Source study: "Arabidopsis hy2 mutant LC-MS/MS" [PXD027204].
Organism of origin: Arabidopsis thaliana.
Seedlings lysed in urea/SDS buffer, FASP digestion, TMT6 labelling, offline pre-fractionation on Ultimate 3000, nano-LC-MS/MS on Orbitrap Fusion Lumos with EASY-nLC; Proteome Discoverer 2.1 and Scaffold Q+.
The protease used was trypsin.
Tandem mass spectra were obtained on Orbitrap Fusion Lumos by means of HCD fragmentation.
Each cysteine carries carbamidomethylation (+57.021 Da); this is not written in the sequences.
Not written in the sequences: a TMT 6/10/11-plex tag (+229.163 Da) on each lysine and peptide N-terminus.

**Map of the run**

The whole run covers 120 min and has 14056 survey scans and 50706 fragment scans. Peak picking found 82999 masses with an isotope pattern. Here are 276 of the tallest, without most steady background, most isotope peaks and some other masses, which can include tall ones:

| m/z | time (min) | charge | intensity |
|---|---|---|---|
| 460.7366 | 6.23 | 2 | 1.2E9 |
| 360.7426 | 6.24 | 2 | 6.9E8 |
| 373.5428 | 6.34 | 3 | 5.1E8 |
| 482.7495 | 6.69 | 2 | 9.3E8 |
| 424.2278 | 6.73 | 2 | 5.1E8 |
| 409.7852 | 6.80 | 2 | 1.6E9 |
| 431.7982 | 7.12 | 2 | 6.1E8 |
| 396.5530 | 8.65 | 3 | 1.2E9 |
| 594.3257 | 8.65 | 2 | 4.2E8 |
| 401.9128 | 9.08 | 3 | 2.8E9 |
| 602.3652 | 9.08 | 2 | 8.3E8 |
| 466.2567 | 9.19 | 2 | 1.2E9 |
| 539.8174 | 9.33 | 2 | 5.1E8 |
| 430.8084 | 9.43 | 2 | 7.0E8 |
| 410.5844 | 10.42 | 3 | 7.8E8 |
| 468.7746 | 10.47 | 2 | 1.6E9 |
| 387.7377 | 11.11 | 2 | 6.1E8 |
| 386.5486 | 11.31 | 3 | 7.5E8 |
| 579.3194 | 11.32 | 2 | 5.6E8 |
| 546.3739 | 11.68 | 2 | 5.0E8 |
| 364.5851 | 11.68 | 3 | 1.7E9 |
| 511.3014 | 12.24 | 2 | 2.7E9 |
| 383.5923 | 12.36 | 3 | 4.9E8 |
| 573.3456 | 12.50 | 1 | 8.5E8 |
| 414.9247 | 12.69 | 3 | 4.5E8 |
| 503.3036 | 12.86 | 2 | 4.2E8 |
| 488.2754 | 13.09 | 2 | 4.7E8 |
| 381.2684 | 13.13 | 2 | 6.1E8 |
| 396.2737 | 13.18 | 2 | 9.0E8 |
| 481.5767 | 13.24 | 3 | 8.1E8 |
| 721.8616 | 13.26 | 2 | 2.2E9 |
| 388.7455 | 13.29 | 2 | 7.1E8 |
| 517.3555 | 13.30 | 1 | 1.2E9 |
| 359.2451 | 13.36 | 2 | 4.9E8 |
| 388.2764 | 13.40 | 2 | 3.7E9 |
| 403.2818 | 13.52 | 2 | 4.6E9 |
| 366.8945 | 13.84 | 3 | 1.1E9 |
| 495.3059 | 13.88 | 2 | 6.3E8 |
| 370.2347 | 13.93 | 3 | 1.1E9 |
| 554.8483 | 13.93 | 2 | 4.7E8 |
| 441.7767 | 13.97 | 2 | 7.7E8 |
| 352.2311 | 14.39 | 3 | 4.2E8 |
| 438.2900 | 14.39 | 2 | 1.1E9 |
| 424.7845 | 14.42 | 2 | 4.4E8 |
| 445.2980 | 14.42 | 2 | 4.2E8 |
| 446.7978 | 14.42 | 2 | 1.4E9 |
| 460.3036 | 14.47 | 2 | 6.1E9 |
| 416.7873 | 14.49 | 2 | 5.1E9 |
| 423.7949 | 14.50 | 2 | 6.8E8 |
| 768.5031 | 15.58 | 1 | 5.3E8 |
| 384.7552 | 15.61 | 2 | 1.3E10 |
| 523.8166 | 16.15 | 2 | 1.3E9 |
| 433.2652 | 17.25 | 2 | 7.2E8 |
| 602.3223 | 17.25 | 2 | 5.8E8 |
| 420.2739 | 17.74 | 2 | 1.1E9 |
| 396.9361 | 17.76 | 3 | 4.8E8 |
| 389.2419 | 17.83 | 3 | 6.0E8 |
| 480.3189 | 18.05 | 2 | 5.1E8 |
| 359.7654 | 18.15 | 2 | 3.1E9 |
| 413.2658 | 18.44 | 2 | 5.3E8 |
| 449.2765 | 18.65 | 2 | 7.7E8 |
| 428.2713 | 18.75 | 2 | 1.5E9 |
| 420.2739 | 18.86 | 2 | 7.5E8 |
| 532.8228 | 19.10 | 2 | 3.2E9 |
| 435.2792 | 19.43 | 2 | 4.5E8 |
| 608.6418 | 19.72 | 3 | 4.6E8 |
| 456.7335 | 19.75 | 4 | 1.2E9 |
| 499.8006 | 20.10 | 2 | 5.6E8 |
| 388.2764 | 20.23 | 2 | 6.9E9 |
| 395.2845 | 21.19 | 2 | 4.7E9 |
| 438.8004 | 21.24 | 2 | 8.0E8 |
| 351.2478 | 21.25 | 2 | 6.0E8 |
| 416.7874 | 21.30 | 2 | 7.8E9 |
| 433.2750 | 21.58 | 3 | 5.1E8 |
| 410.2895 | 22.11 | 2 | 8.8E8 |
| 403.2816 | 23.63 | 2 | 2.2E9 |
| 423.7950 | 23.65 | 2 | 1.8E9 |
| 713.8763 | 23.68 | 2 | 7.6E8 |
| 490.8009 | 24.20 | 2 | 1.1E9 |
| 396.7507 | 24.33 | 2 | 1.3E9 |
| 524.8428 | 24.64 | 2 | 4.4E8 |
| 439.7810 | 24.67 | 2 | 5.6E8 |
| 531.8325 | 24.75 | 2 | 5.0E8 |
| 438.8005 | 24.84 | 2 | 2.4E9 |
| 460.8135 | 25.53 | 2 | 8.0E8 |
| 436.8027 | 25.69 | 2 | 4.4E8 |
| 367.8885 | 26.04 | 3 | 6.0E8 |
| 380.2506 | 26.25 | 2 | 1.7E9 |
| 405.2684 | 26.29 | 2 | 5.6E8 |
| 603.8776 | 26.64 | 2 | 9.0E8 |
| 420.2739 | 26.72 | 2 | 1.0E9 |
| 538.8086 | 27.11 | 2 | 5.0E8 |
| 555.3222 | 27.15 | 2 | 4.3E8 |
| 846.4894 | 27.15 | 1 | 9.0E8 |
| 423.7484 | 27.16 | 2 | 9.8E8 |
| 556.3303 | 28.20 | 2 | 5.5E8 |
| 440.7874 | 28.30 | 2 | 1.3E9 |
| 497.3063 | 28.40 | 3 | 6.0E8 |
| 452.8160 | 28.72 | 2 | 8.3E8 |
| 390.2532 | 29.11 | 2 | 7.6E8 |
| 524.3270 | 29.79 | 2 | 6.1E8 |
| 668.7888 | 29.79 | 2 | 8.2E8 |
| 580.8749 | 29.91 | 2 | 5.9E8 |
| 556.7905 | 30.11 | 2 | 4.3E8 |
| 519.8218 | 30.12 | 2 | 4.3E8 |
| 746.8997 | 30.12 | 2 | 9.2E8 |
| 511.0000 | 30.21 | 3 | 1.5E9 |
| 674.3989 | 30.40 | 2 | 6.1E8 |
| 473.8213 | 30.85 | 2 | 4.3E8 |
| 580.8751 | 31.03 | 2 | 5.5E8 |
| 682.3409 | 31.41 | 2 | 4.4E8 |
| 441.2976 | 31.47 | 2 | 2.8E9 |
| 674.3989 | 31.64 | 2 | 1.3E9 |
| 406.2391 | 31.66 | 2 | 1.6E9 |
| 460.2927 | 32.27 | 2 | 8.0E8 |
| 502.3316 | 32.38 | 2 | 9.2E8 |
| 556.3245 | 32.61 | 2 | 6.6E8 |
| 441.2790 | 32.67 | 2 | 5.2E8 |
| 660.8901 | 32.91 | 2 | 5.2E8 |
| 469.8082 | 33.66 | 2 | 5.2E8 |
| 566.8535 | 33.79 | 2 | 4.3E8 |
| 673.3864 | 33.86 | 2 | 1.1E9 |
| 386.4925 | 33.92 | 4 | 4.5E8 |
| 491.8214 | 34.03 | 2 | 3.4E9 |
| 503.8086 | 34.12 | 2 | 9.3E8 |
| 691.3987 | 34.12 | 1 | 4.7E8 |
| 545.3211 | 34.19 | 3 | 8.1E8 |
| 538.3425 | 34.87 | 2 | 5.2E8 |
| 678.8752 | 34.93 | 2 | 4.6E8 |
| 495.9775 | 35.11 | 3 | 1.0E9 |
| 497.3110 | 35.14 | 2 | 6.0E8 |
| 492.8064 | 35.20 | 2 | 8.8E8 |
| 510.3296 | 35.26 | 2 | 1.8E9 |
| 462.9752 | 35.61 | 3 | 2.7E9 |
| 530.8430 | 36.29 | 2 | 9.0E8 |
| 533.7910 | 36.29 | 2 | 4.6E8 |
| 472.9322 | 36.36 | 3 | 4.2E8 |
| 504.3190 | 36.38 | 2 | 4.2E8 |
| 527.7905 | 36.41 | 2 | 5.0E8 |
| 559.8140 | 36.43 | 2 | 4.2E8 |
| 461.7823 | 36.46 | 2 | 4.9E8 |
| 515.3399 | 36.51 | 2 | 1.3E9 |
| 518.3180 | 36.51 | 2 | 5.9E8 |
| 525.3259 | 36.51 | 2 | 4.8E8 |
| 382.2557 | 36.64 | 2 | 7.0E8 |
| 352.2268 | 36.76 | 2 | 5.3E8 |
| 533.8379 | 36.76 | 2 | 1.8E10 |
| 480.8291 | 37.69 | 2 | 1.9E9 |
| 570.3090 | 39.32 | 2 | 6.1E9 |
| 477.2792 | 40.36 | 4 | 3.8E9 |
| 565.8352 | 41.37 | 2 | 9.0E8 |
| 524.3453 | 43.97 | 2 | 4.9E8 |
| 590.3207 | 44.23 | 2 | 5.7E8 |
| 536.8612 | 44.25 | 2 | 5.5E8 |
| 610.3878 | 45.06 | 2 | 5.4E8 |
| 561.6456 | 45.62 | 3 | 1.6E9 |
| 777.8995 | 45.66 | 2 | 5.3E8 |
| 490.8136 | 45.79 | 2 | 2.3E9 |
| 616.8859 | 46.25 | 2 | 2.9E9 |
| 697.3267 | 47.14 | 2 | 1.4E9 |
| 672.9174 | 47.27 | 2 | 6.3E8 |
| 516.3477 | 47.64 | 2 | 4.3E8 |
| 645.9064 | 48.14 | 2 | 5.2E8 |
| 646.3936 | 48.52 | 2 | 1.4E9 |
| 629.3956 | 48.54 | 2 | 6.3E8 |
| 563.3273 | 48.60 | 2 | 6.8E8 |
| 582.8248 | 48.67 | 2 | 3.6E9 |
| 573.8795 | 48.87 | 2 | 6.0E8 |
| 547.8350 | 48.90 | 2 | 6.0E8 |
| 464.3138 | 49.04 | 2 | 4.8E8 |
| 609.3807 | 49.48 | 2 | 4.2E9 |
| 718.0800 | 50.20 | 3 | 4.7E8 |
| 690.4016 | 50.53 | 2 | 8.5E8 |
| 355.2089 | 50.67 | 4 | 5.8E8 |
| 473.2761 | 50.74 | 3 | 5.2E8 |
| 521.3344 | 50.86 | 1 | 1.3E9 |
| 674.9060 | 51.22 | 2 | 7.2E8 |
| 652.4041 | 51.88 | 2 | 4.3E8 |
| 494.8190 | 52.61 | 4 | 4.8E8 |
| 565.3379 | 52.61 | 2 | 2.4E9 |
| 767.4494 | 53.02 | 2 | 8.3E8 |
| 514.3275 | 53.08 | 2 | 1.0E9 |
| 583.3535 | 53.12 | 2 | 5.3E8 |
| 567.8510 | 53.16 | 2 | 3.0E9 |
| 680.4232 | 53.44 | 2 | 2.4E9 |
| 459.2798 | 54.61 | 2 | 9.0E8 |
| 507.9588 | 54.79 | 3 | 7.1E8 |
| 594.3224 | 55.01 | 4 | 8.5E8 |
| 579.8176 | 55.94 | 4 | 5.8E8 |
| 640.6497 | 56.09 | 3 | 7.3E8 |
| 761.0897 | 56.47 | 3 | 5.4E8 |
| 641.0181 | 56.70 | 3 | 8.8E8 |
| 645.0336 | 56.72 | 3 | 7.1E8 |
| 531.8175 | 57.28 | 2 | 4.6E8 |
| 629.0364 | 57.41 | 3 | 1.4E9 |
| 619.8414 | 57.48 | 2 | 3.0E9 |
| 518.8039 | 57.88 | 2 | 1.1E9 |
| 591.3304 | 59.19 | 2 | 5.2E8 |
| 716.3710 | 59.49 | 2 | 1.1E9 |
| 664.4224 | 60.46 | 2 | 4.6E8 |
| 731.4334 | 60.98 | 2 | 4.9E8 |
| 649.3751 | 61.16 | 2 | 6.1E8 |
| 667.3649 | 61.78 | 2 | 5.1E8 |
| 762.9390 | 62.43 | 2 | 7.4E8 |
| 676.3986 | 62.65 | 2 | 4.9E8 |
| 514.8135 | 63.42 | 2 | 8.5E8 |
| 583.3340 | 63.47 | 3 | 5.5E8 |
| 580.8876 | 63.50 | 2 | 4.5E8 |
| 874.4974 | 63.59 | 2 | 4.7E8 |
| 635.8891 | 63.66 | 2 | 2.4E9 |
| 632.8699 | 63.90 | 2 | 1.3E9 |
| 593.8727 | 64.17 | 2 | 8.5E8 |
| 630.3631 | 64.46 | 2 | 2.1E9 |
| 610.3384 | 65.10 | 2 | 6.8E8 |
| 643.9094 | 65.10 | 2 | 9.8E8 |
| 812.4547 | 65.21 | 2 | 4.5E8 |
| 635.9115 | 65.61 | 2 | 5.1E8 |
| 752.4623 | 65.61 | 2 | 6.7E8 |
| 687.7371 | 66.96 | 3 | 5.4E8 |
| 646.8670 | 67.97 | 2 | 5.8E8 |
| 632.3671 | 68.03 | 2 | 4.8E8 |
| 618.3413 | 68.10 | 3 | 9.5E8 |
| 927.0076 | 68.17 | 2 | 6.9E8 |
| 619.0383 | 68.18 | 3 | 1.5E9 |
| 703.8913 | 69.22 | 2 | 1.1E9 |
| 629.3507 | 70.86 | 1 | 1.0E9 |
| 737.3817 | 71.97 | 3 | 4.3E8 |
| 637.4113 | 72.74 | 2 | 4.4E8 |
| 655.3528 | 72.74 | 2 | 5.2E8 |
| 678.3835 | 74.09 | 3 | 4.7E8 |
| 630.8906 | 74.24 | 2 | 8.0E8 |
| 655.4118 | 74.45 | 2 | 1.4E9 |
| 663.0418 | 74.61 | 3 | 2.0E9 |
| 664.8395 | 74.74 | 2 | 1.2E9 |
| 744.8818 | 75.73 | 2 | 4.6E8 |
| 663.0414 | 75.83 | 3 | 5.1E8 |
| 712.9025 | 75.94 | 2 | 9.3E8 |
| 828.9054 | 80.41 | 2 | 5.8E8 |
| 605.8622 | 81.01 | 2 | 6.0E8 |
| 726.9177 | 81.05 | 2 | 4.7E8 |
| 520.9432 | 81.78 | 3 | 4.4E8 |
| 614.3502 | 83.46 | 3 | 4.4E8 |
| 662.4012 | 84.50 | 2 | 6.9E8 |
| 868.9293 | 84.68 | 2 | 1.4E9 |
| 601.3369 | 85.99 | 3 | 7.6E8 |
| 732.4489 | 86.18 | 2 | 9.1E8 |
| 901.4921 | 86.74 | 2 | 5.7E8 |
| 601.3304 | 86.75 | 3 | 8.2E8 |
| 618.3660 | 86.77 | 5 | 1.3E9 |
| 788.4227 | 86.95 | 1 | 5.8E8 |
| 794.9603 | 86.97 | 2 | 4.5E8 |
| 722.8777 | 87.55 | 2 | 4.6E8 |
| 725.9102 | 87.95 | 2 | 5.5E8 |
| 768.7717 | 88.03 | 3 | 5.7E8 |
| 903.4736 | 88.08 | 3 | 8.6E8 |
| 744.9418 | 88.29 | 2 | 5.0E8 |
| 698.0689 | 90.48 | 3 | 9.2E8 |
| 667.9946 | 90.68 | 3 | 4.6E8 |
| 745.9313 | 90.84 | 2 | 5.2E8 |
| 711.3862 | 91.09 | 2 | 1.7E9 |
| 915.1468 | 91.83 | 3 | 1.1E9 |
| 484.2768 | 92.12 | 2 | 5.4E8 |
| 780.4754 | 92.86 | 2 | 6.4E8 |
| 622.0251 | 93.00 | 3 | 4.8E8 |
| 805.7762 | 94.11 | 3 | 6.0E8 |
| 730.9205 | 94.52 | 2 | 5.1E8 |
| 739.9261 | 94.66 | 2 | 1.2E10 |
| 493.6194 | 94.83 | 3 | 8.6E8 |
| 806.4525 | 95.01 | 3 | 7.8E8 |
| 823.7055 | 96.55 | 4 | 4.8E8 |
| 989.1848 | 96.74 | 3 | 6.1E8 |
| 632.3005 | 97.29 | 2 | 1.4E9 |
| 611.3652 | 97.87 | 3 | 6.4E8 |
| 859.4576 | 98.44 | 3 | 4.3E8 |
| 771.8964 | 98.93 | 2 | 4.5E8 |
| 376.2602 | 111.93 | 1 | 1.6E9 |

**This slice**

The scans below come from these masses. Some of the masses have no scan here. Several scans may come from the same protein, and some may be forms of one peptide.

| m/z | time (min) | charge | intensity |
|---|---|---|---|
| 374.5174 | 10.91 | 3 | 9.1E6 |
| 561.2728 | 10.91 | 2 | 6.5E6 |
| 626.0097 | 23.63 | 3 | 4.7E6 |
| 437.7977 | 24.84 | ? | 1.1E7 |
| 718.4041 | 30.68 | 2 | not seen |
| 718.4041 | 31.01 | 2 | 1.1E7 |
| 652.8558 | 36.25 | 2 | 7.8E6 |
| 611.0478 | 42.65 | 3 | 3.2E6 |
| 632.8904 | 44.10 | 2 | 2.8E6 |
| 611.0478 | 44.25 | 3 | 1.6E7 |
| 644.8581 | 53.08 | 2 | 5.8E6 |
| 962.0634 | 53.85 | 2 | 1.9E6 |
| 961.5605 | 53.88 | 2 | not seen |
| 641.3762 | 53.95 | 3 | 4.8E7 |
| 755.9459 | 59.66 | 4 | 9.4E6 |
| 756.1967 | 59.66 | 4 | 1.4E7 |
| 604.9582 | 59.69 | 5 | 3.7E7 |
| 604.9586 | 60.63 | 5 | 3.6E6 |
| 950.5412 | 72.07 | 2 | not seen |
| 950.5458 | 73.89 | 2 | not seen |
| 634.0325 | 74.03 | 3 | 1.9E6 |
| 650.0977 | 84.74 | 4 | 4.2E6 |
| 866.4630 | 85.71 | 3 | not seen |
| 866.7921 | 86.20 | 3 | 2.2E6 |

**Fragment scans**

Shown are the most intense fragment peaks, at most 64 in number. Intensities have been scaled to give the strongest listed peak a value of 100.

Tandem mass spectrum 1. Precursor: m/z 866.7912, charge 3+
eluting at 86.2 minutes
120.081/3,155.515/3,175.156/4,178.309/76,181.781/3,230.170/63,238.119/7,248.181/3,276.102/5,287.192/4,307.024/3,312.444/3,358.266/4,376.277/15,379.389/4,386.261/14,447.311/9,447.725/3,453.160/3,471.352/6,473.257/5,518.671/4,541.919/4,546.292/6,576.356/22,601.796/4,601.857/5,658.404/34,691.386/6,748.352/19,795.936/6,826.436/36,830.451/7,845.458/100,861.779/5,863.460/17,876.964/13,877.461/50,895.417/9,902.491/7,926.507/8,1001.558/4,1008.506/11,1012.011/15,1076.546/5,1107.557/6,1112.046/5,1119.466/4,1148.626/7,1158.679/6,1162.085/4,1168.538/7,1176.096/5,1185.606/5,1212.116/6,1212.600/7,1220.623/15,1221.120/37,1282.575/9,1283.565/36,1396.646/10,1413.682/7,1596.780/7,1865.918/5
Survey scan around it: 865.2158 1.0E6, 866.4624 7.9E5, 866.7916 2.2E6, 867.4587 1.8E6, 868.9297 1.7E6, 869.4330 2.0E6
Interpretation: GVCSN[+0.9840]FLCDLKPGDEAK (prob. 0.98)
Peaks accounted for: 376.277 = y1; 447.311 = y2; 576.356 = y3; 691.386 = y4; 845.458 = y6; 601.857 = y7++; 658.404 = y8++; 795.936 = y10++; 287.192 = b1; 386.261 = b2; 546.292 = b3; 748.352 = b5; 895.417 = b6; 1008.506 = b7; 1168.538 = b8; 1283.565 = b9; 1396.646 = b10; 877.461 = b11++; 1012.011 = b14++; 1112.046 = b16++; 358.266 = a2; 471.352 = int. LK; 120.081 = F immonium; 230.170 = tag ion

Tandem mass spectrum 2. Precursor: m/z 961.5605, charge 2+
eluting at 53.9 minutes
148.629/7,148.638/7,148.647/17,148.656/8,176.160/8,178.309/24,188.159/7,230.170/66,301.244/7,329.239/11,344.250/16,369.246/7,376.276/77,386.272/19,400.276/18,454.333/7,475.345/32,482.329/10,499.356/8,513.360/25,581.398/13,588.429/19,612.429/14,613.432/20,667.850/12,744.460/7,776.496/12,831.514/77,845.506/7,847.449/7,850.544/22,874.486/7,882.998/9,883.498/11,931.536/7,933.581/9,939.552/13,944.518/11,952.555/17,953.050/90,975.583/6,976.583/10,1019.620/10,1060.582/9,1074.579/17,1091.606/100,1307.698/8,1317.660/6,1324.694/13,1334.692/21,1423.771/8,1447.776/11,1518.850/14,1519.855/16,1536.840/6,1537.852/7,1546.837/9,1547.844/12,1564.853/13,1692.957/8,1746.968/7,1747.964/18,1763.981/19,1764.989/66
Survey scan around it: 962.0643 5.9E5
Interpretation: RLVYTNDGGEIVK (prob. 0.99)
Peaks accounted for: 376.276 = y1; 475.345 = y2; 588.429 = y3; 831.514 = y6; 1060.582 = y8; 1324.694 = y10; 1423.771 = y11; 1536.840 = y12; 386.272 = b1; 499.356 = b2; 976.583 = b6; 1091.606 = b7; 1334.692 = b10; 667.850 = b10++; 1447.776 = b11; 1546.837 = b12; 1518.850 = y12-H2O; 482.329 = b2-NH3; 581.398 = b3-NH3; 744.460 = b4-NH3; 845.506 = b5-NH3; 1074.579 = b7-NH3; 1317.660 = b10-NH3; 952.555 = prec-H2O++; 953.050 = prec-NH3++; 230.170 = tag ion; 1519.855 = y12-H2O 13C; 1537.852 = y12 13C; 1547.844 = b12 13C

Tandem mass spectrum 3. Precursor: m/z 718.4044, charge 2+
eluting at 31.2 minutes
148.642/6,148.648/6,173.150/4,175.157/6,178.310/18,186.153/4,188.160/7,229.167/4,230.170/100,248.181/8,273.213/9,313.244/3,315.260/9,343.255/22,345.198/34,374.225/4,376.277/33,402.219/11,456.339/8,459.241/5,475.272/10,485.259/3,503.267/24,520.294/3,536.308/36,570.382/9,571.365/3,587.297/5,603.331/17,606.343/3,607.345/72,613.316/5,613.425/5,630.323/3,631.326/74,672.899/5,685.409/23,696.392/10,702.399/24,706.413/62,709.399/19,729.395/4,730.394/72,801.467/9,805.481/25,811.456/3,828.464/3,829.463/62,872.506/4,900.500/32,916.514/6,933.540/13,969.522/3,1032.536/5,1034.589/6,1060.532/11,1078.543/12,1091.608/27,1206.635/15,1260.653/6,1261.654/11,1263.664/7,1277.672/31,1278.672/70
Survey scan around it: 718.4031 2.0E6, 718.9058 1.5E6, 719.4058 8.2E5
Interpretation: DGTQVVACK (prob. 0.99)
Peaks accounted for: 376.277 = y1; 536.308 = y2; 607.345 = y3; 706.413 = y4; 805.481 = y5; 933.540 = y6; 1034.589 = y7; 1091.608 = y8; 345.198 = b1; 402.219 = b2; 503.267 = b3; 631.326 = b4; 730.394 = b5; 829.463 = b6; 900.500 = b7; 1060.532 = b8; 916.514 = y6-NH3; 485.259 = b3-H2O; 613.316 = b4-H2O; 811.456 = b6-H2O; 374.225 = a2; 475.272 = a3; 603.331 = a4; 702.399 = a5; 801.467 = a6; 872.506 = a7; 1032.536 = a8; 709.399 = prec-H2O++; 230.170 = tag ion

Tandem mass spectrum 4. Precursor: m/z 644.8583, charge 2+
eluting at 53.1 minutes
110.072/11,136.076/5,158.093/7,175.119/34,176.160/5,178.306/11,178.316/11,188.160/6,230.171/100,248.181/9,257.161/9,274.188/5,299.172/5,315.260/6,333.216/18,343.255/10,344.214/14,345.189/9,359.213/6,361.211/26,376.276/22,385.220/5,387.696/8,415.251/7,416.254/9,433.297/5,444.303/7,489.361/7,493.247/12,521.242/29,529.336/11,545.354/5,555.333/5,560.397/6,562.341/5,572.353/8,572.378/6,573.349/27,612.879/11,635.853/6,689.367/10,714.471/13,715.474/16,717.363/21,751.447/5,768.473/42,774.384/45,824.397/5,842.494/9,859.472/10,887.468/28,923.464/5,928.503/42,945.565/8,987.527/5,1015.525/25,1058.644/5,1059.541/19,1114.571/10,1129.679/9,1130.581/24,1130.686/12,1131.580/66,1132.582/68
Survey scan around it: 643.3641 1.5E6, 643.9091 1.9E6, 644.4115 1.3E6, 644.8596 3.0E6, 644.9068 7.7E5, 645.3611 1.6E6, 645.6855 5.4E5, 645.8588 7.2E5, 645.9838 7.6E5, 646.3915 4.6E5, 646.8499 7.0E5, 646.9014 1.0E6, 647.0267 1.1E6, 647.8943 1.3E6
Interpretation: MCPVGLQVR (prob. 0.99)
Peaks accounted for: 175.119 = y1; 274.188 = y2; 572.353 = y5; 768.473 = y7; 928.503 = y8; 361.211 = b1; 521.242 = b2; 717.363 = b4; 774.384 = b5; 887.468 = b6; 1015.525 = b7; 158.093 = y1-NH3; 257.161 = y2-NH3; 385.220 = y3-NH3; 751.447 = y7-NH3; 333.216 = a1; 493.247 = a2; 689.367 = a4; 859.472 = a6; 987.527 = a7; 635.853 = prec-H2O++; 299.172 = int. GLQ; 230.171 = tag ion

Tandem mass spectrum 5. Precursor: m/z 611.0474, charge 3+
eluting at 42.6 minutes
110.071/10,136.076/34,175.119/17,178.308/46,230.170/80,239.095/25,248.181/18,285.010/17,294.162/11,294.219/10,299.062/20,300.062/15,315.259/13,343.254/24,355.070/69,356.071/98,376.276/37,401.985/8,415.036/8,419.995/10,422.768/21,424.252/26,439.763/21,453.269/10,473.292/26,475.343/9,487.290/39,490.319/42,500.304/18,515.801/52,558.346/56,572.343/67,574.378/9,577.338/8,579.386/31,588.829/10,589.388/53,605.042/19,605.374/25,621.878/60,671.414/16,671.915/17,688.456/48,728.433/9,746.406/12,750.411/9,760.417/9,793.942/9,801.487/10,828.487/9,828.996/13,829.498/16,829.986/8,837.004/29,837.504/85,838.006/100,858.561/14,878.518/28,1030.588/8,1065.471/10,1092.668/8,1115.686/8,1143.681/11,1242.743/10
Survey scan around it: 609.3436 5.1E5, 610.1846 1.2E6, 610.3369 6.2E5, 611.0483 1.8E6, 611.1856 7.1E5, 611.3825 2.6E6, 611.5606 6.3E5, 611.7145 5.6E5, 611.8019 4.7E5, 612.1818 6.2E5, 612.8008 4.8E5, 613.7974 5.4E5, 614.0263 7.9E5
Interpretation: KQEEGIVVNK (prob. 0.99)
Peaks accounted for: 376.276 = y1; 490.319 = y2; 589.388 = y3; 688.456 = y4; 858.561 = y6; 294.219 = b1++; 422.768 = b3++; 487.290 = b4++; 1030.588 = b5; 515.801 = b5++; 1143.681 = b6; 572.343 = b6++; 1242.743 = b7; 621.878 = b7++; 671.414 = b8++; 728.433 = b9++; 473.292 = y2-NH3; 1115.686 = a6; 605.042 = prec-H2O+++; 605.374 = prec-NH3+++; 230.170 = tag ion; 671.915 = b8++ 13C

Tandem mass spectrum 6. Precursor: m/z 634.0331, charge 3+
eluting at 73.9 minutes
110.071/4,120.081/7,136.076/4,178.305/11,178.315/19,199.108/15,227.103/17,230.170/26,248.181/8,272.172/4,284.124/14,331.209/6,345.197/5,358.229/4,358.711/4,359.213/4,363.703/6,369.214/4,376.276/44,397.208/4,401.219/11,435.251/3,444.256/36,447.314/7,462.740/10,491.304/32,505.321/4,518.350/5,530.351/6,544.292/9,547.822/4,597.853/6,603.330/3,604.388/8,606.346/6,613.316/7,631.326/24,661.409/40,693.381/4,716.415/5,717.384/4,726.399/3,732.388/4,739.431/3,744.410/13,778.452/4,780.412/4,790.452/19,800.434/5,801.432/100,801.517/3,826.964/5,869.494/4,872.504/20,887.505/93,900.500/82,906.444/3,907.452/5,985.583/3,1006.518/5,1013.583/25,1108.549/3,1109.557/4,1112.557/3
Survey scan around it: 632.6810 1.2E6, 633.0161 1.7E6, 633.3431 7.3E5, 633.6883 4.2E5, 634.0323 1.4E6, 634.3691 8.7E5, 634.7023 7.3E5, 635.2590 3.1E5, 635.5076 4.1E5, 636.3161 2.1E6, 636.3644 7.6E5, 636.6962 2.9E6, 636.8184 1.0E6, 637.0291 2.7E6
Interpretation: EGQSIGVIPEGIDK (prob. 0.99)
Peaks accounted for: 376.276 = y1; 491.304 = y2; 604.388 = y3; 661.409 = y4; 331.209 = y4++; 790.452 = y5; 887.505 = y6; 444.256 = y6++; 359.213 = b1; 544.292 = b3; 631.326 = b4; 744.410 = b5; 801.432 = b6; 900.500 = b7; 1013.583 = b8; 869.494 = y6-H2O; 435.251 = y6-H2O++; 613.316 = b4-H2O; 726.399 = b5-H2O; 603.330 = a4; 716.415 = a5; 872.504 = a7; 985.583 = a8; 199.108 = int. PE-CO; 227.103 = int. PE; 284.124 = int. PEG; 397.208 = int. IPEG; 230.170 = tag ion

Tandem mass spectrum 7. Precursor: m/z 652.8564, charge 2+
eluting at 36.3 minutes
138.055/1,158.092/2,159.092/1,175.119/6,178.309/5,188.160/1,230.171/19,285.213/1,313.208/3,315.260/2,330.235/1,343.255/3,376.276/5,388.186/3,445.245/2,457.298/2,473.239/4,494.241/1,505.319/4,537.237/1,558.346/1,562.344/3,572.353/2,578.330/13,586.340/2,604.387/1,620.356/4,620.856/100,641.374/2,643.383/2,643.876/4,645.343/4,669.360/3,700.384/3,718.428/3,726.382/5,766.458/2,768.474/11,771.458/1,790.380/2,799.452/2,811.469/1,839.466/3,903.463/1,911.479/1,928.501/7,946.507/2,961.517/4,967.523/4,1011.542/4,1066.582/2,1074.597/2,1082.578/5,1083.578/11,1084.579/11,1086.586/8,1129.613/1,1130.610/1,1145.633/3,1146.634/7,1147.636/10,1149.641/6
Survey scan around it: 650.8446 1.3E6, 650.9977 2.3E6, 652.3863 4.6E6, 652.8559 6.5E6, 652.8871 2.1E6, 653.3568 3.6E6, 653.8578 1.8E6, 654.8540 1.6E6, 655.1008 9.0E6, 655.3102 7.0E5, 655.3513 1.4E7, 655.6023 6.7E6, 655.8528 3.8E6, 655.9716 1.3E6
Against scan 4, this peptide measures about 16.00 Da heavier. The peaks in common include scan 4's y1, y5, y7 and y8. Moved by the same mass: that scan's b2 to 537.237, b5 to 790.380, b6 to 903.463.
Interpretation: M[+15.9949]CPVGLQVR (prob. 0.90)
Peaks accounted for: 175.119 = y1; 572.353 = y5; 768.474 = y7; 928.501 = y8; 537.237 = b2; 790.380 = b5; 903.463 = b6; 158.092 = y1-NH3; 911.479 = y8-NH3; 473.239 = b2-CH4SO; 669.360 = b4-CH4SO; 726.382 = b5-CH4SO; 839.466 = b6-CH4SO; 967.523 = b7-CH4SO; 620.856 = prec-CH4SO++; 230.171 = tag ion
Probable co-eluting peptide: LNENVEK, 2+, precursor 652.39. Ions: 376.276 = y1; 457.298 = b2; 505.319 = y2; 586.340 = b3; 604.387 = y3; 700.384 = b4; 718.428 = y4; 799.452 = b5; 961.517 = y6

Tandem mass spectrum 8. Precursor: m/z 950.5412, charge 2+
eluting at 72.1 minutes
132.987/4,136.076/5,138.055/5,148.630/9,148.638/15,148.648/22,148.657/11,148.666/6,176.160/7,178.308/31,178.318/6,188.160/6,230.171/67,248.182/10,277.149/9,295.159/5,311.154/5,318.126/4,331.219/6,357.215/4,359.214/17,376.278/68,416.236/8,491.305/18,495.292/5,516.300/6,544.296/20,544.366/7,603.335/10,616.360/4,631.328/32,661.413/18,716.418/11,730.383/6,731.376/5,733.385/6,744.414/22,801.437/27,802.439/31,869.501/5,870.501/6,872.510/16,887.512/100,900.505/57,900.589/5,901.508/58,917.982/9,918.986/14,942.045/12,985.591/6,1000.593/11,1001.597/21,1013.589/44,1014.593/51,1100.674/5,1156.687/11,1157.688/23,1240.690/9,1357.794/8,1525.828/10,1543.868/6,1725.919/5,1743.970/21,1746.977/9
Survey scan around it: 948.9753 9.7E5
The same neutral mass as scan 6, at another charge, but 2 min earlier. Shared peaks include scan 6's b5, b6, b7, b8, y1, y2, y4 and y6.
Interpretation: EGQSIGVIPEGIDK (prob. 0.99)
Peaks accounted for: 376.278 = y1; 491.305 = y2; 661.413 = y4; 887.512 = y6; 1000.593 = y7; 1156.687 = y9; 359.214 = b1; 416.236 = b2; 544.296 = b3; 631.328 = b4; 744.414 = b5; 801.437 = b6; 900.505 = b7; 1013.589 = b8; 869.501 = y6-H2O; 331.219 = a1; 516.300 = a3; 603.335 = a4; 716.418 = a5; 872.510 = a7; 985.591 = a8; 942.045 = prec-NH3++; 357.215 = int. SIGV; 230.171 = tag ion; 901.508 = b7 13C; 1014.593 = b8 13C

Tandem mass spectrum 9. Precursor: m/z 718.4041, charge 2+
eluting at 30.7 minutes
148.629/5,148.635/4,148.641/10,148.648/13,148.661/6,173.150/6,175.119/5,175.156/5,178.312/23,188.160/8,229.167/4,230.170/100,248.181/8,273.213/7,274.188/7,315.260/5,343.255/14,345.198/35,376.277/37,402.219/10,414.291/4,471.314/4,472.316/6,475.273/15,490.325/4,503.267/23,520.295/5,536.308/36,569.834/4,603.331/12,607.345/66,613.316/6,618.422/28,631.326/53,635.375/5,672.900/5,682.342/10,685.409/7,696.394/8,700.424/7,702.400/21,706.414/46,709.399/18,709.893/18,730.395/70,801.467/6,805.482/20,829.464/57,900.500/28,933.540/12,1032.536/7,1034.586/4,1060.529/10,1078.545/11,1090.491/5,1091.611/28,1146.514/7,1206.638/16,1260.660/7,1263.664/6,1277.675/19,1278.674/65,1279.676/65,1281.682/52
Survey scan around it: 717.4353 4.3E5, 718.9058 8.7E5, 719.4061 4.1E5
Same precursor as scan 3. The peaks in common include scan 3's y1, y2, y3, y4, y5, y6, y7 and y8.
Interpretation: DGTQVVACK (prob. 0.99)
Peaks accounted for: 376.277 = y1; 536.308 = y2; 607.345 = y3; 706.414 = y4; 805.482 = y5; 933.540 = y6; 1034.586 = y7; 1091.611 = y8; 345.198 = b1; 402.219 = b2; 503.267 = b3; 631.326 = b4; 730.395 = b5; 829.464 = b6; 900.500 = b7; 1060.529 = b8; 613.316 = b4-H2O; 475.273 = a3; 603.331 = a4; 702.400 = a5; 801.467 = a6; 1032.536 = a8; 709.399 = prec-H2O++; 709.893 = prec-NH3++; 230.170 = tag ion

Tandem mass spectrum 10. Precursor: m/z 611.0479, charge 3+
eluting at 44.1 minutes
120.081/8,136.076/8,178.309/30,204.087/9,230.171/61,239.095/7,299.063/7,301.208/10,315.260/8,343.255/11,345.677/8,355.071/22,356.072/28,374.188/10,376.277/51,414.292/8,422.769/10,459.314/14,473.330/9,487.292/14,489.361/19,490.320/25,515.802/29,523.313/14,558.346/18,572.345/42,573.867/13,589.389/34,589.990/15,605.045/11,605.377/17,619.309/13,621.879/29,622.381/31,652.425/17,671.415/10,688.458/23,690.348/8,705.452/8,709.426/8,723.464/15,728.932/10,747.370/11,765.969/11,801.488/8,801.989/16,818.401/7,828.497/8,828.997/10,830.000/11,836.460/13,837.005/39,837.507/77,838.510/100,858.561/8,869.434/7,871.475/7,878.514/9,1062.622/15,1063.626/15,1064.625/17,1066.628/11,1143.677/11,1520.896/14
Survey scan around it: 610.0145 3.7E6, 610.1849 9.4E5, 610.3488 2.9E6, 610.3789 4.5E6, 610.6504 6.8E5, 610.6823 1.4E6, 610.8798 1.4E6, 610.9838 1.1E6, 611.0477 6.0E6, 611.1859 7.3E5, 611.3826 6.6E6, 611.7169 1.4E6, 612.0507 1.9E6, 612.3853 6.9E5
Same precursor as scan 5, but 2 min later. The peaks in common include scan 5's b6++, b7++, b8++, y1, y2, y3, y4 and y6.
Interpretation: KQEEGIVVNK (prob. 0.99)
Peaks accounted for: 376.277 = y1; 490.320 = y2; 589.389 = y3; 688.458 = y4; 858.561 = y6; 422.769 = b3++; 487.292 = b4++; 515.802 = b5++; 1143.677 = b6; 572.345 = b6++; 621.879 = b7++; 671.415 = b8++; 605.045 = prec-H2O+++; 605.377 = prec-NH3+++; 230.171 = tag ion; 622.381 = b7++ 13C

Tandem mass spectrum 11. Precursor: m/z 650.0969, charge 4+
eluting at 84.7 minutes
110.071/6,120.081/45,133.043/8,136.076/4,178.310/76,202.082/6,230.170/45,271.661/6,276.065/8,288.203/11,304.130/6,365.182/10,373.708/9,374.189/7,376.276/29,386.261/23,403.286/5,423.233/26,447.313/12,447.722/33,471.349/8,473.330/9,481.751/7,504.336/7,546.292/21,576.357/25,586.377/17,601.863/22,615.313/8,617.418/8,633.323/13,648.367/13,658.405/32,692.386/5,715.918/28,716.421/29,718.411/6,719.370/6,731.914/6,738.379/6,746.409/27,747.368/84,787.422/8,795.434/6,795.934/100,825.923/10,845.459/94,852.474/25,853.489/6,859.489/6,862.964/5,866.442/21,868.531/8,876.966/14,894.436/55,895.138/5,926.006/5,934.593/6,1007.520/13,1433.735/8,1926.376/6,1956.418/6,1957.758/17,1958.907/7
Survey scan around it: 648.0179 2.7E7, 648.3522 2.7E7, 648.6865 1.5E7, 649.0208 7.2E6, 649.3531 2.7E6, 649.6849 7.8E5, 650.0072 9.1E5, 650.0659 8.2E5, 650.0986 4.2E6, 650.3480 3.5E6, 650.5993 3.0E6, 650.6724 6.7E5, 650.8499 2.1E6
Compared with scan 1, the neutral mass is about 0.99 Da lighter. Recurring here: that scan's b3, y1, y2, y3, y6, y7++, y8++ and y10++. Moved by the same mass, divided by the ion's charge: scan 1's b5 to 747.368, b6 to 894.436, b7 to 1007.520, b11++ to 876.966.
Interpretation: GVCSNFLCDLKPGDEAK (prob. 0.99)
Peaks accounted for: 376.276 = y1; 447.313 = y2; 576.357 = y3; 845.459 = y6; 423.233 = y6++; 601.863 = y7++; 658.405 = y8++; 715.918 = y9++; 795.934 = y10++; 852.474 = y11++; 926.006 = y12++; 386.261 = b2; 546.292 = b3; 633.323 = b4; 747.368 = b5; 894.436 = b6; 1007.520 = b7; 876.966 = b11++; 787.422 = y10-NH3++; 615.313 = b4-H2O; 719.370 = a5; 866.442 = a6; 202.082 = int. SN; 276.065 = int. CD; 471.349 = int. LK; 586.377 = int. DLK; 746.409 = int. CDLK; 120.081 = F immonium; 133.043 = C(cam) immonium; 230.170 = tag ion; 716.421 = y9++ 13C

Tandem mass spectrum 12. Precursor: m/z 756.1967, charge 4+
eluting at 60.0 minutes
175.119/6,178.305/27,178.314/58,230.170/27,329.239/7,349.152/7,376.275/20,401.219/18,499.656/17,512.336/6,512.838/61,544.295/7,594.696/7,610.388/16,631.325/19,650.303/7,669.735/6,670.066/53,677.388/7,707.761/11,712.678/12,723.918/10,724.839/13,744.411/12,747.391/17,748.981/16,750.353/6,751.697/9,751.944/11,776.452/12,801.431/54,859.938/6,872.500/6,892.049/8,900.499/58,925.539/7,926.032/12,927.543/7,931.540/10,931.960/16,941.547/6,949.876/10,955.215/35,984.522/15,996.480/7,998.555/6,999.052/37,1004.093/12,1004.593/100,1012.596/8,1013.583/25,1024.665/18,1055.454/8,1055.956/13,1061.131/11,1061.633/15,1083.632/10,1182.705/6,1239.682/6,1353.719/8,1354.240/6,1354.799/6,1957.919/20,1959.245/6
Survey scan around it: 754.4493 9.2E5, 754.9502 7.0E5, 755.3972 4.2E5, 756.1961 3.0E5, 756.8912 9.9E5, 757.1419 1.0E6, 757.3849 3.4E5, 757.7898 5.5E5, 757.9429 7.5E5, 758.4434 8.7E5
Interpretation: EGQSIGVIPEGIDKN[+0.9840]GKPHK with an M+1 precursor (prob. 0.90)
Peaks accounted for: 376.275 = y1; 610.388 = y3; 1024.665 = y5; 512.838 = y5++; 748.981 = y7++; 499.656 = y7+++; 594.696 = y10+++; 1004.593 = y12++; 670.066 = y12+++; 1061.131 = y13++; 707.761 = y13+++; 544.295 = b3; 631.325 = b4; 744.411 = b5; 801.431 = b6; 900.499 = b7; 1013.583 = b8; 1239.682 = b10; 941.547 = b14++; 999.052 = b15++; 872.500 = a7; 512.336 = int. GKP; 230.170 = tag ion; 1061.633 = y13++ 13C

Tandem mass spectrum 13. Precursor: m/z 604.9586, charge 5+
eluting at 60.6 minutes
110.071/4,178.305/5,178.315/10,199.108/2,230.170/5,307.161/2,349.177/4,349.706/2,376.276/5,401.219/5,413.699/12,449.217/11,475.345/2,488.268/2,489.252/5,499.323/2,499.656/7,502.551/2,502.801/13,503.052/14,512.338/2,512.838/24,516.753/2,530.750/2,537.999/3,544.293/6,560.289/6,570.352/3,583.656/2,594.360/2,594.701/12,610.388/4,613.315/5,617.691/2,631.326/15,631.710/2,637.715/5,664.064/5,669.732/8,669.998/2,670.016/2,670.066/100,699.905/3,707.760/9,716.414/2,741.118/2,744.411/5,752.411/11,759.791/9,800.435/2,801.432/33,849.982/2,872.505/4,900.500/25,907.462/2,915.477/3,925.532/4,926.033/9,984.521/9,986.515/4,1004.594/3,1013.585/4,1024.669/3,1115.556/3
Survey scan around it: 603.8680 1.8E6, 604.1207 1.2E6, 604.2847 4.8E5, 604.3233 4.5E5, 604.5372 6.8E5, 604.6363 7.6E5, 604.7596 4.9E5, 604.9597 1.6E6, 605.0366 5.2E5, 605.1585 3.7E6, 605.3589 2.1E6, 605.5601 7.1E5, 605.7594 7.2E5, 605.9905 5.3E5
Against scan 6, the neutral mass is about 1120.68 Da heavier. The peaks in common include that scan's b3, b4, b5, b6, b7, b8 and y1. Moved by the same mass, divided by the ion's charge: scan 6's y6++ to 1004.594 (y12++ here).
Interpretation: EGQSIGVIPEGIDKN[+0.9840]GKPHK (prob. 0.98)
Peaks accounted for: 376.276 = y1; 610.388 = y3; 1024.669 = y5; 512.838 = y5++; 570.352 = y6++; 499.656 = y7+++; 537.999 = y8+++; 594.701 = y10+++; 637.715 = y11+++; 1004.594 = y12++; 670.066 = y12+++; 707.760 = y13+++; 759.791 = y15+++; 544.293 = b3; 631.326 = b4; 744.411 = b5; 801.432 = b6; 900.500 = b7; 1013.585 = b8; 613.315 = b4-H2O; 716.414 = a5; 872.505 = a7; 512.338 = int. GKP; 110.071 = H immonium; 230.170 = tag ion

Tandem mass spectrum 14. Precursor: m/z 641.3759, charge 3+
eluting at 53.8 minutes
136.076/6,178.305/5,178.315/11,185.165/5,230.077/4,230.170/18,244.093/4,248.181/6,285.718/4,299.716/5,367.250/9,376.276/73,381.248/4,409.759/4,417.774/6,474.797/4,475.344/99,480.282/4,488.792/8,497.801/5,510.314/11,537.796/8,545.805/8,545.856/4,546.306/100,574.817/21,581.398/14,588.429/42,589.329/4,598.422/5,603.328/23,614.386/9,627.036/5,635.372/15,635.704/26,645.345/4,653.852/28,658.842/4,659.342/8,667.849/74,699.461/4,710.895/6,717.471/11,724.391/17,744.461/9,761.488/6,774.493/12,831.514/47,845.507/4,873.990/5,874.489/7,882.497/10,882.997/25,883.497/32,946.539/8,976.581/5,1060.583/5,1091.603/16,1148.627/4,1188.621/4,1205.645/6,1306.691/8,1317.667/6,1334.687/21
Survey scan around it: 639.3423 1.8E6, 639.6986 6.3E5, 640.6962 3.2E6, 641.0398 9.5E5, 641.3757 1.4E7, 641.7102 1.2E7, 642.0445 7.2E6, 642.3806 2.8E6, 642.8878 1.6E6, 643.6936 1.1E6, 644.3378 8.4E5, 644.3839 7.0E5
Same neutral mass as scan 2, at another charge and at about the same time. Shared peaks include that scan's b7, b10, b10++, y1, y2, y3, y6 and y8.
Interpretation: RLVYTNDGGEIVK (prob. 0.99)
Peaks accounted for: 376.276 = y1; 475.344 = y2; 588.429 = y3; 717.471 = y4; 774.493 = y5; 831.514 = y6; 946.539 = y7; 1060.583 = y8; 598.422 = b3; 299.716 = b3++; 761.488 = b4; 381.248 = b4++; 976.581 = b6; 488.792 = b6++; 1091.603 = b7; 546.306 = b7++; 1148.627 = b8; 574.817 = b8++; 1205.645 = b9; 603.328 = b9++; 1334.687 = b10; 667.849 = b10++; 724.391 = b11++; 699.461 = y4-H2O; 1306.691 = y10-H2O; 653.852 = y10-H2O++; 581.398 = b3-NH3; 744.461 = b4-NH3; 845.507 = b5-NH3; 480.282 = b6-NH3++; 537.796 = b7-NH3++; 1188.621 = b9-NH3; 1317.667 = b10-NH3; 658.842 = b10-H2O++; 659.342 = b10-NH3++; 635.372 = prec-H2O+++; 635.704 = prec-NH3+++; 230.077 = int. ND; 244.093 = int. GGE; 136.076 = Y immonium; 230.170 = tag ion

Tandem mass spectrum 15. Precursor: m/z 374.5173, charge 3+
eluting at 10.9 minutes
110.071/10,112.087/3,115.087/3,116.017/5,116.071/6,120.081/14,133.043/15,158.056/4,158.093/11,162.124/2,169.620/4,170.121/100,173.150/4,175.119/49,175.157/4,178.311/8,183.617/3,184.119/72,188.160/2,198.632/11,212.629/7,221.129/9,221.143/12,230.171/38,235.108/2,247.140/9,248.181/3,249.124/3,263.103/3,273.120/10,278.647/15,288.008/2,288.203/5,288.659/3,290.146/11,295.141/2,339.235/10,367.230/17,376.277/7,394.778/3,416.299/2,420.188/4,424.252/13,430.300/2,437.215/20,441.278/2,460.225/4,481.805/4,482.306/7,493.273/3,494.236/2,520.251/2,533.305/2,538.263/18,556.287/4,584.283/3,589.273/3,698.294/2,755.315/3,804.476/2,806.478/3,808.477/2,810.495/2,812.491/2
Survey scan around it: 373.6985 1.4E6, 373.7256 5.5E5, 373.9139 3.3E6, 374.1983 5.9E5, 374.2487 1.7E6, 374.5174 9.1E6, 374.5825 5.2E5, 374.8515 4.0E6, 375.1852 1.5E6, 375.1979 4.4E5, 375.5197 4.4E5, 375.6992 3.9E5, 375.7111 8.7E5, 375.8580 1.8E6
Interpretation: HGCTFDR (prob. 0.99)
Peaks accounted for: 175.119 = y1; 290.146 = y2; 437.215 = y3; 538.263 = y4; 698.294 = y5; 755.315 = y6; 367.230 = b1; 184.119 = b1++; 424.252 = b2; 212.629 = b2++; 584.283 = b3; 158.093 = y1-NH3; 273.120 = y2-NH3; 420.188 = y3-NH3; 520.251 = y4-H2O; 339.235 = a1; 556.287 = a3; 221.129 = int. TF-CO; 235.108 = int. FD-CO; 249.124 = int. TF; 263.103 = int. FD; 110.071 = H immonium; 112.087 = R-NH3 immonium; 120.081 = F immonium; 133.043 = C(cam) immonium; 230.171 = tag ion

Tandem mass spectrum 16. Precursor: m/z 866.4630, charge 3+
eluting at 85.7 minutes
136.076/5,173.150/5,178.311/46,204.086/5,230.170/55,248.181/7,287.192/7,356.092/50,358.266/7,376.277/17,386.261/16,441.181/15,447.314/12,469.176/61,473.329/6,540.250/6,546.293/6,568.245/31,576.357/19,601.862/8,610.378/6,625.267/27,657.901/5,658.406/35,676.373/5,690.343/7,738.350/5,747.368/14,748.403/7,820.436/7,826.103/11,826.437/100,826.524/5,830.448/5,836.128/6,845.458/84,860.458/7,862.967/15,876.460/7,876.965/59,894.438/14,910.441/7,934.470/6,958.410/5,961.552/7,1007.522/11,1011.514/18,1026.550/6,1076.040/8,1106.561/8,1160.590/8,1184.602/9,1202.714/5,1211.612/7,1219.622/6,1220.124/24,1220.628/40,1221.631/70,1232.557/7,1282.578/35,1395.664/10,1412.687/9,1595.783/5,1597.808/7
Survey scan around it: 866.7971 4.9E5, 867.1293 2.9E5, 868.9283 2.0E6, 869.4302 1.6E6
Same neutral mass as scan 11, at another charge. The peaks in common include that scan's b7, b11++, y1, y2, y3, y6, y7++ and y8++.
Interpretation: GVCSNFLCDLKPGDEAK (prob. 0.99)
Peaks accounted for: 376.277 = y1; 447.314 = y2; 576.357 = y3; 748.403 = y5; 845.458 = y6; 1202.714 = y7; 601.862 = y7++; 658.406 = y8++; 1026.550 = y14++; 1106.561 = y15++; 287.192 = b1; 386.261 = b2; 546.293 = b3; 747.368 = b5; 894.438 = b6; 1007.522 = b7; 1282.578 = b9; 1395.664 = b10; 876.965 = b11++; 1011.514 = b14++; 1076.040 = b15++; 358.266 = a2; 860.458 = prec-H2O+++; 230.170 = tag ion

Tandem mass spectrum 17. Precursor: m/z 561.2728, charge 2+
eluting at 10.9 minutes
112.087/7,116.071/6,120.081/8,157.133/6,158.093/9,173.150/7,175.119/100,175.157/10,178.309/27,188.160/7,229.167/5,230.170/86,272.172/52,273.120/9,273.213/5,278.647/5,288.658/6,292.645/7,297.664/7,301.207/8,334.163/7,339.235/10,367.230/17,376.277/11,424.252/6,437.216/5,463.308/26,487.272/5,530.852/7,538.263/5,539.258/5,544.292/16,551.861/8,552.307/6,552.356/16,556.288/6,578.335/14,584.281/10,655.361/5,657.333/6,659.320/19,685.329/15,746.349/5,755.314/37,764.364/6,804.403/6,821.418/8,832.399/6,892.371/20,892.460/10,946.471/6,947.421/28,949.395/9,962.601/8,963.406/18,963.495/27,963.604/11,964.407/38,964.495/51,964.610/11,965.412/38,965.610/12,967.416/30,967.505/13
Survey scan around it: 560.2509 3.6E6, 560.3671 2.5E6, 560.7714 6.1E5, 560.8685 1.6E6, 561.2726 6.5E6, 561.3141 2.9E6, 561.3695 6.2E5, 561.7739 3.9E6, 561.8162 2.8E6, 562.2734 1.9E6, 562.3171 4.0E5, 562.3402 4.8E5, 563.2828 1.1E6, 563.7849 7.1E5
Same neutral mass as scan 15, at another charge and at about the same time. Recurring here: scan 15's b1, b2, b3, y1, y3, y4 and y6.
Interpretation: HGCTFDR (prob. 0.99)
Peaks accounted for: 175.119 = y1; 437.216 = y3; 538.263 = y4; 755.314 = y6; 367.230 = b1; 424.252 = b2; 584.281 = b3; 685.329 = b4; 832.399 = b5; 947.421 = b6; 158.093 = y1-NH3; 273.120 = y2-NH3; 334.163 = b4-H2O++; 339.235 = a1; 556.288 = a3; 657.333 = a4; 804.403 = a5; 112.087 = R-NH3 immonium; 120.081 = F immonium; 230.170 = tag ion

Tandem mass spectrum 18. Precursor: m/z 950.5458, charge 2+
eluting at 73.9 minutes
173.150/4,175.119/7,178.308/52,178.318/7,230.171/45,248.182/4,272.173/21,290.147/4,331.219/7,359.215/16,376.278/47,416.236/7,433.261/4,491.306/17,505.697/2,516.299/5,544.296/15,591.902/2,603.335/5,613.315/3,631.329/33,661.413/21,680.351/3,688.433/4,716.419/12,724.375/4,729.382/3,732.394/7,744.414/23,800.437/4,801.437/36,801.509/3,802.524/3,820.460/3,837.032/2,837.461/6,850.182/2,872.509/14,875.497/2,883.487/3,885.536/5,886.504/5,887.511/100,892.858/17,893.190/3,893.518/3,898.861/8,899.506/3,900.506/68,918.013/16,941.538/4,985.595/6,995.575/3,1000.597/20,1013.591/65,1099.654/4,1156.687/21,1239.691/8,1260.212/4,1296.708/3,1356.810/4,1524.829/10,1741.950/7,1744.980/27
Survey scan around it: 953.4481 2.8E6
Same neutral mass as scan 6, at another charge and at about the same time. Recurring here: scan 6's b5, b6, b7, b8, y1, y2, y4 and y6.
Interpretation: EGQSIGVIPEGIDK (prob. 0.99)
Peaks accounted for: 376.278 = y1; 491.306 = y2; 661.413 = y4; 887.511 = y6; 1000.597 = y7; 1099.654 = y8; 1156.687 = y9; 1356.810 = y11; 359.215 = b1; 416.236 = b2; 544.296 = b3; 631.329 = b4; 744.414 = b5; 801.437 = b6; 900.506 = b7; 1013.591 = b8; 1239.691 = b10; 1296.708 = b11; 1524.829 = b13; 613.315 = b4-H2O; 995.575 = b8-H2O; 331.219 = a1; 516.299 = a3; 603.335 = a4; 716.419 = a5; 872.509 = a7; 985.595 = a8; 941.538 = prec-H2O++; 230.171 = tag ion

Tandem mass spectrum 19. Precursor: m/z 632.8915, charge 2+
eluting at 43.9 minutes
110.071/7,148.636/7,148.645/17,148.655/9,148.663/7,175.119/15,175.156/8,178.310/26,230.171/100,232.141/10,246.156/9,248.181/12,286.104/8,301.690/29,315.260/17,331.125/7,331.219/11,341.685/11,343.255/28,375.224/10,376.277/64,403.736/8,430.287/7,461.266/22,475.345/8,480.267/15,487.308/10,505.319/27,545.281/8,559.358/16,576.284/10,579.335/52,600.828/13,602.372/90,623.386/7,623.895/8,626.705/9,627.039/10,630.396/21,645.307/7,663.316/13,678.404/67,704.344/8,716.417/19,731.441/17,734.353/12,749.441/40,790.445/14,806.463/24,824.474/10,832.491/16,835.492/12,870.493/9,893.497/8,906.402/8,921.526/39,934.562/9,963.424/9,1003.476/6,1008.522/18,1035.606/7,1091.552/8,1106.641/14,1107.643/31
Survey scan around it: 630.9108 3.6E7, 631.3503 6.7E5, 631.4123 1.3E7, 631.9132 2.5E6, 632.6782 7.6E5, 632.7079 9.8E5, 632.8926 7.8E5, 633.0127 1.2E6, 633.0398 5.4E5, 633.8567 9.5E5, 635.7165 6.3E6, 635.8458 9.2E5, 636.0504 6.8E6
Interpretation: TVSLCVK (prob. 0.90)
Peaks accounted for: 376.277 = y1; 475.345 = y2; 835.492 = y5; 934.562 = y6; 331.219 = b1; 430.287 = b2; 230.171 = tag ion
Probable co-eluting peptide: SYVVAGSDTANPEK, 3+, precursor 632.68. Ions: 480.267 = b2; 505.319 = y2; 579.335 = b3; 602.372 = y3; 678.404 = b4; 716.417 = y4; 749.441 = b5; 806.463 = b6; 893.497 = b7; 1008.522 = b8

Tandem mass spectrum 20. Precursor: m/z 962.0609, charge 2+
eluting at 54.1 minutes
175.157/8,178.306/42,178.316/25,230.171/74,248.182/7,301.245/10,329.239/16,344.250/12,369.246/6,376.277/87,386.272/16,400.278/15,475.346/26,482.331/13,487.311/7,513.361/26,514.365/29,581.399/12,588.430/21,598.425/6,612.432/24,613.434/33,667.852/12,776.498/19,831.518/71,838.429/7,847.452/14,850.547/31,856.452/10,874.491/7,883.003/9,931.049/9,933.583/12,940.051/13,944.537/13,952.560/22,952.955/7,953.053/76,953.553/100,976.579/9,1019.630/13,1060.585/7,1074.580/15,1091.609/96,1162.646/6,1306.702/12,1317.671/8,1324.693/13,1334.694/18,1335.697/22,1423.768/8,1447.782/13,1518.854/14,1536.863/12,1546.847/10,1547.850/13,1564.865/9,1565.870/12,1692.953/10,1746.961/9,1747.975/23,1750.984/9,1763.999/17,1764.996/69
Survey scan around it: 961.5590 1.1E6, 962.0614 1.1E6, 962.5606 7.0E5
Interpretation: RLVYTNDGGEIVK with an M+1 precursor (prob. 0.99)
Peaks accounted for: 376.277 = y1; 475.346 = y2; 588.430 = y3; 831.518 = y6; 1060.585 = y8; 1324.693 = y10; 1423.768 = y11; 1536.863 = y12; 386.272 = b1; 598.425 = b3; 976.579 = b6; 1091.609 = b7; 1334.694 = b10; 667.852 = b10++; 1447.782 = b11; 1546.847 = b12; 1518.854 = y12-H2O; 482.331 = b2-NH3; 581.399 = b3-NH3; 1074.580 = b7-NH3; 1317.671 = b10-NH3; 1306.702 = a10; 952.560 = prec-H2O++; 953.053 = prec-NH3++; 230.171 = tag ion; 953.553 = prec-NH3++ 13C; 1335.697 = b10 13C; 1547.850 = b12 13C

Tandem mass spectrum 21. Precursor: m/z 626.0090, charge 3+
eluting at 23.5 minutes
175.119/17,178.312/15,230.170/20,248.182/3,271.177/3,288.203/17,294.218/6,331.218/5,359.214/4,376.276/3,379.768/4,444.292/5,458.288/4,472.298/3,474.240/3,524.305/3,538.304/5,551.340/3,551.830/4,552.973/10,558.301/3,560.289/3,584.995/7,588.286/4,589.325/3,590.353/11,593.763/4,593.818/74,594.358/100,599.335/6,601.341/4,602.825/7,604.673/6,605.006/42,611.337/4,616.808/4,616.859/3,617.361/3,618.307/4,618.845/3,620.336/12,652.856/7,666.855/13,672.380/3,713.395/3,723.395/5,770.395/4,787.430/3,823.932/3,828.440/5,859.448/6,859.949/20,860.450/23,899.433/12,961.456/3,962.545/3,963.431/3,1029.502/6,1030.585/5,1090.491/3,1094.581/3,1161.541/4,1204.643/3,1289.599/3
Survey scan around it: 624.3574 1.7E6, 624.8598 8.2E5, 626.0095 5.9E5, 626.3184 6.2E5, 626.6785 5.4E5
Interpretation: KQAECEQLQQR (prob. 0.99)
Peaks accounted for: 175.119 = y1; 672.380 = y5; 961.456 = y7; 1090.491 = y8; 1161.541 = y9; 1289.599 = y10; 294.218 = b1++; 458.288 = b4++; 538.304 = b5++; 1204.643 = b6; 602.825 = b6++; 666.855 = b7++; 723.395 = b8++; 787.430 = b9++; 593.818 = b6-H2O++; 620.336 = prec-NH3+++; 230.170 = tag ion

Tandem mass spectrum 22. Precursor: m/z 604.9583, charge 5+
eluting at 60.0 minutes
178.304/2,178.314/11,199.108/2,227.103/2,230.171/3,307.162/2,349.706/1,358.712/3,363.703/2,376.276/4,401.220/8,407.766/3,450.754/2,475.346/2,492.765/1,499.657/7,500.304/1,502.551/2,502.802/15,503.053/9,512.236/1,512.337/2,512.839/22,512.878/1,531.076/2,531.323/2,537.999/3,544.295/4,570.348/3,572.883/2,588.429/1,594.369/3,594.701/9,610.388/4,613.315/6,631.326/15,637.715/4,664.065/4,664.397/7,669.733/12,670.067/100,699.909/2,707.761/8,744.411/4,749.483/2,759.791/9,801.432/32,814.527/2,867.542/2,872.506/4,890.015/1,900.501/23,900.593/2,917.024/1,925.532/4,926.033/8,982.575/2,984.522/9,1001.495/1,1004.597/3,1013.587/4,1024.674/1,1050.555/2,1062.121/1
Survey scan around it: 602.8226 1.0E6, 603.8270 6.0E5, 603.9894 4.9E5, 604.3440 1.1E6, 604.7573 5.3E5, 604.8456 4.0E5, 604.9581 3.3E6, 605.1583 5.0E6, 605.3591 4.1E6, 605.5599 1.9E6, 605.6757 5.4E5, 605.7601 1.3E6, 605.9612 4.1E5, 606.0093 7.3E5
The same precursor as scan 13. Shared peaks include that scan's y7+++, y8+++, y10+++, y11+++, y12++, y12+++, y13+++ and y15+++.
Interpretation: EGQSIGVIPEGIDKN[+0.9840]GKPHK (prob. 0.98)
Peaks accounted for: 376.276 = y1; 610.388 = y3; 1024.674 = y5; 512.839 = y5++; 570.348 = y6++; 499.657 = y7+++; 537.999 = y8+++; 594.701 = y10+++; 637.715 = y11+++; 1004.597 = y12++; 670.067 = y12+++; 707.761 = y13+++; 759.791 = y15+++; 544.295 = b3; 631.326 = b4; 744.411 = b5; 801.432 = b6; 900.501 = b7; 1013.587 = b8; 613.315 = b4-H2O; 872.506 = a7; 199.108 = int. PE-CO; 227.103 = int. PE; 512.236 = int. PEGID; 512.337 = int. GKP; 230.171 = tag ion

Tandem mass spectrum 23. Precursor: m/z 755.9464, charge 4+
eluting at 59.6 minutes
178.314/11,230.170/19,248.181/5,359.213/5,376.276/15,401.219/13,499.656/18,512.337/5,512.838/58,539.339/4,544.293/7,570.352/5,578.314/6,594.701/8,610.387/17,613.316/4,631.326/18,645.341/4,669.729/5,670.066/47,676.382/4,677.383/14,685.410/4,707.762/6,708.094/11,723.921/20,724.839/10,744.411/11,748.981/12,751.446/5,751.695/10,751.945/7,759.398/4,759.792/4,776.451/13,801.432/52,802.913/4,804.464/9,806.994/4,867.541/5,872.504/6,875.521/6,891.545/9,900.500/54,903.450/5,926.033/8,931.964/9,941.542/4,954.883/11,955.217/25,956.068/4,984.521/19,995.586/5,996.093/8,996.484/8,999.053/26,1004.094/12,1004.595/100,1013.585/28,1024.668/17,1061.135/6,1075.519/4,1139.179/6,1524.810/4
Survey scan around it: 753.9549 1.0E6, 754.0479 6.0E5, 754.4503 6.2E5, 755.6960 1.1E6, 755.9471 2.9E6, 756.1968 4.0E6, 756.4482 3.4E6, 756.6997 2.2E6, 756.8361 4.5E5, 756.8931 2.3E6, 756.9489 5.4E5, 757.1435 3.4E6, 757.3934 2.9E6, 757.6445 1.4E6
Same neutral mass as scan 13, in a different charge state. The peaks in common include scan 13's y5++, y6++, y7+++, y10+++, y12++, y12+++, y13+++ and y15+++.
Interpretation: EGQSIGVIPEGIDKN[+0.9840]GKPHK (prob. 0.99)
Peaks accounted for: 376.276 = y1; 610.387 = y3; 1024.668 = y5; 512.838 = y5++; 570.352 = y6++; 748.981 = y7++; 499.656 = y7+++; 891.545 = y10++; 594.701 = y10+++; 956.068 = y11++; 1004.595 = y12++; 670.066 = y12+++; 1061.135 = y13++; 707.762 = y13+++; 1139.179 = y15++; 759.792 = y15+++; 359.213 = b1; 544.293 = b3; 631.326 = b4; 744.411 = b5; 801.432 = b6; 900.500 = b7; 1013.585 = b8; 1524.810 = b13; 941.542 = b14++; 999.053 = b15++; 804.464 = b17+++; 613.316 = b4-H2O; 872.504 = a7; 751.446 = prec-H2O++++; 751.695 = prec-NH3++++; 512.337 = int. GKP; 645.341 = int. DKN[+0.9840]G; 230.170 = tag ion; 708.094 = y13+++ 13C; 751.945 = prec-NH3++++ 13C

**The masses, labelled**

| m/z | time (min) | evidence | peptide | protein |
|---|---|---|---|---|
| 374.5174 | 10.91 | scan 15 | HGCTFDR | At1g18250 |
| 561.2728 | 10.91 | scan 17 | HGCTFDR | At1g18250 |
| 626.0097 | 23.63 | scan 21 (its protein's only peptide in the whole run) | KQAECEQLQQR | GBF1 (rests on one peptide) |
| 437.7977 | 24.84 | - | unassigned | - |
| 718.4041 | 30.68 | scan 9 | DGTQVVACK | a variant or close relative of At1g18250 |
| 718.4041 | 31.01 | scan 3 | DGTQVVACK | a variant or close relative of At1g18250 |
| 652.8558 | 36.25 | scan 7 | M[+15.9949]CPVGLQVR | At1g18250 |
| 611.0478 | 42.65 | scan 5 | KQEEGIVVNK | LFNR1 |
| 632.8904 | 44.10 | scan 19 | TVSLCVK | LFNR1 (or a close relative) |
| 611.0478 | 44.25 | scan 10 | KQEEGIVVNK | LFNR1 |
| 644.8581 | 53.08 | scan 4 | MCPVGLQVR | At1g18250 |
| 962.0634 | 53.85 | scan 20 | RLVYTNDGGEIVK with an M+1 precursor | LFNR1 |
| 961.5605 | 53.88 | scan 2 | RLVYTNDGGEIVK | LFNR1 |
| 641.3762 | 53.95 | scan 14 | RLVYTNDGGEIVK | LFNR1 |
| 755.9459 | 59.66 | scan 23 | EGQSIGVIPEGIDKN[+0.9840]GKPHK | LFNR1 |
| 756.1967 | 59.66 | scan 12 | EGQSIGVIPEGIDKN[+0.9840]GKPHK with an M+1 precursor | LFNR1 |
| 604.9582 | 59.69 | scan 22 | EGQSIGVIPEGIDKN[+0.9840]GKPHK | LFNR1 |
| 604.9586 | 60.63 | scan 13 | EGQSIGVIPEGIDKN[+0.9840]GKPHK | LFNR1 |
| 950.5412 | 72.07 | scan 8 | EGQSIGVIPEGIDK | LFNR1 |
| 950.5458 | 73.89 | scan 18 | EGQSIGVIPEGIDK | LFNR1 |
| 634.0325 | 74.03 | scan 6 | EGQSIGVIPEGIDK | LFNR1 |
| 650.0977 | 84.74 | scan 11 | GVCSNFLCDLKPGDEAK | LFNR1 |
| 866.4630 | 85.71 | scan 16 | GVCSNFLCDLKPGDEAK | LFNR1 |
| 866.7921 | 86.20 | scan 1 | GVCSN[+0.9840]FLCDLKPGDEAK | LFNR1 |

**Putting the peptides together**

- Scans 1, 2, 5, 6, 8, 10, 11, 12, 13, 14, 16, 18, 19, 20, 22 and 23: 6 peptides of Ferredoxin--NADP reductase, leaf isozyme 1, chloroplastic (LFNR1, Q9FKW6). These scans cover residues 68-77, 118-137 and 156-192 of its 360 residues. 1 of the peptides could also come from a close relative.
- Scans 3, 4, 7, 9, 15 and 17: 3 peptides of Thaumatin-like protein (At1g18250, P50699) or of its close relatives.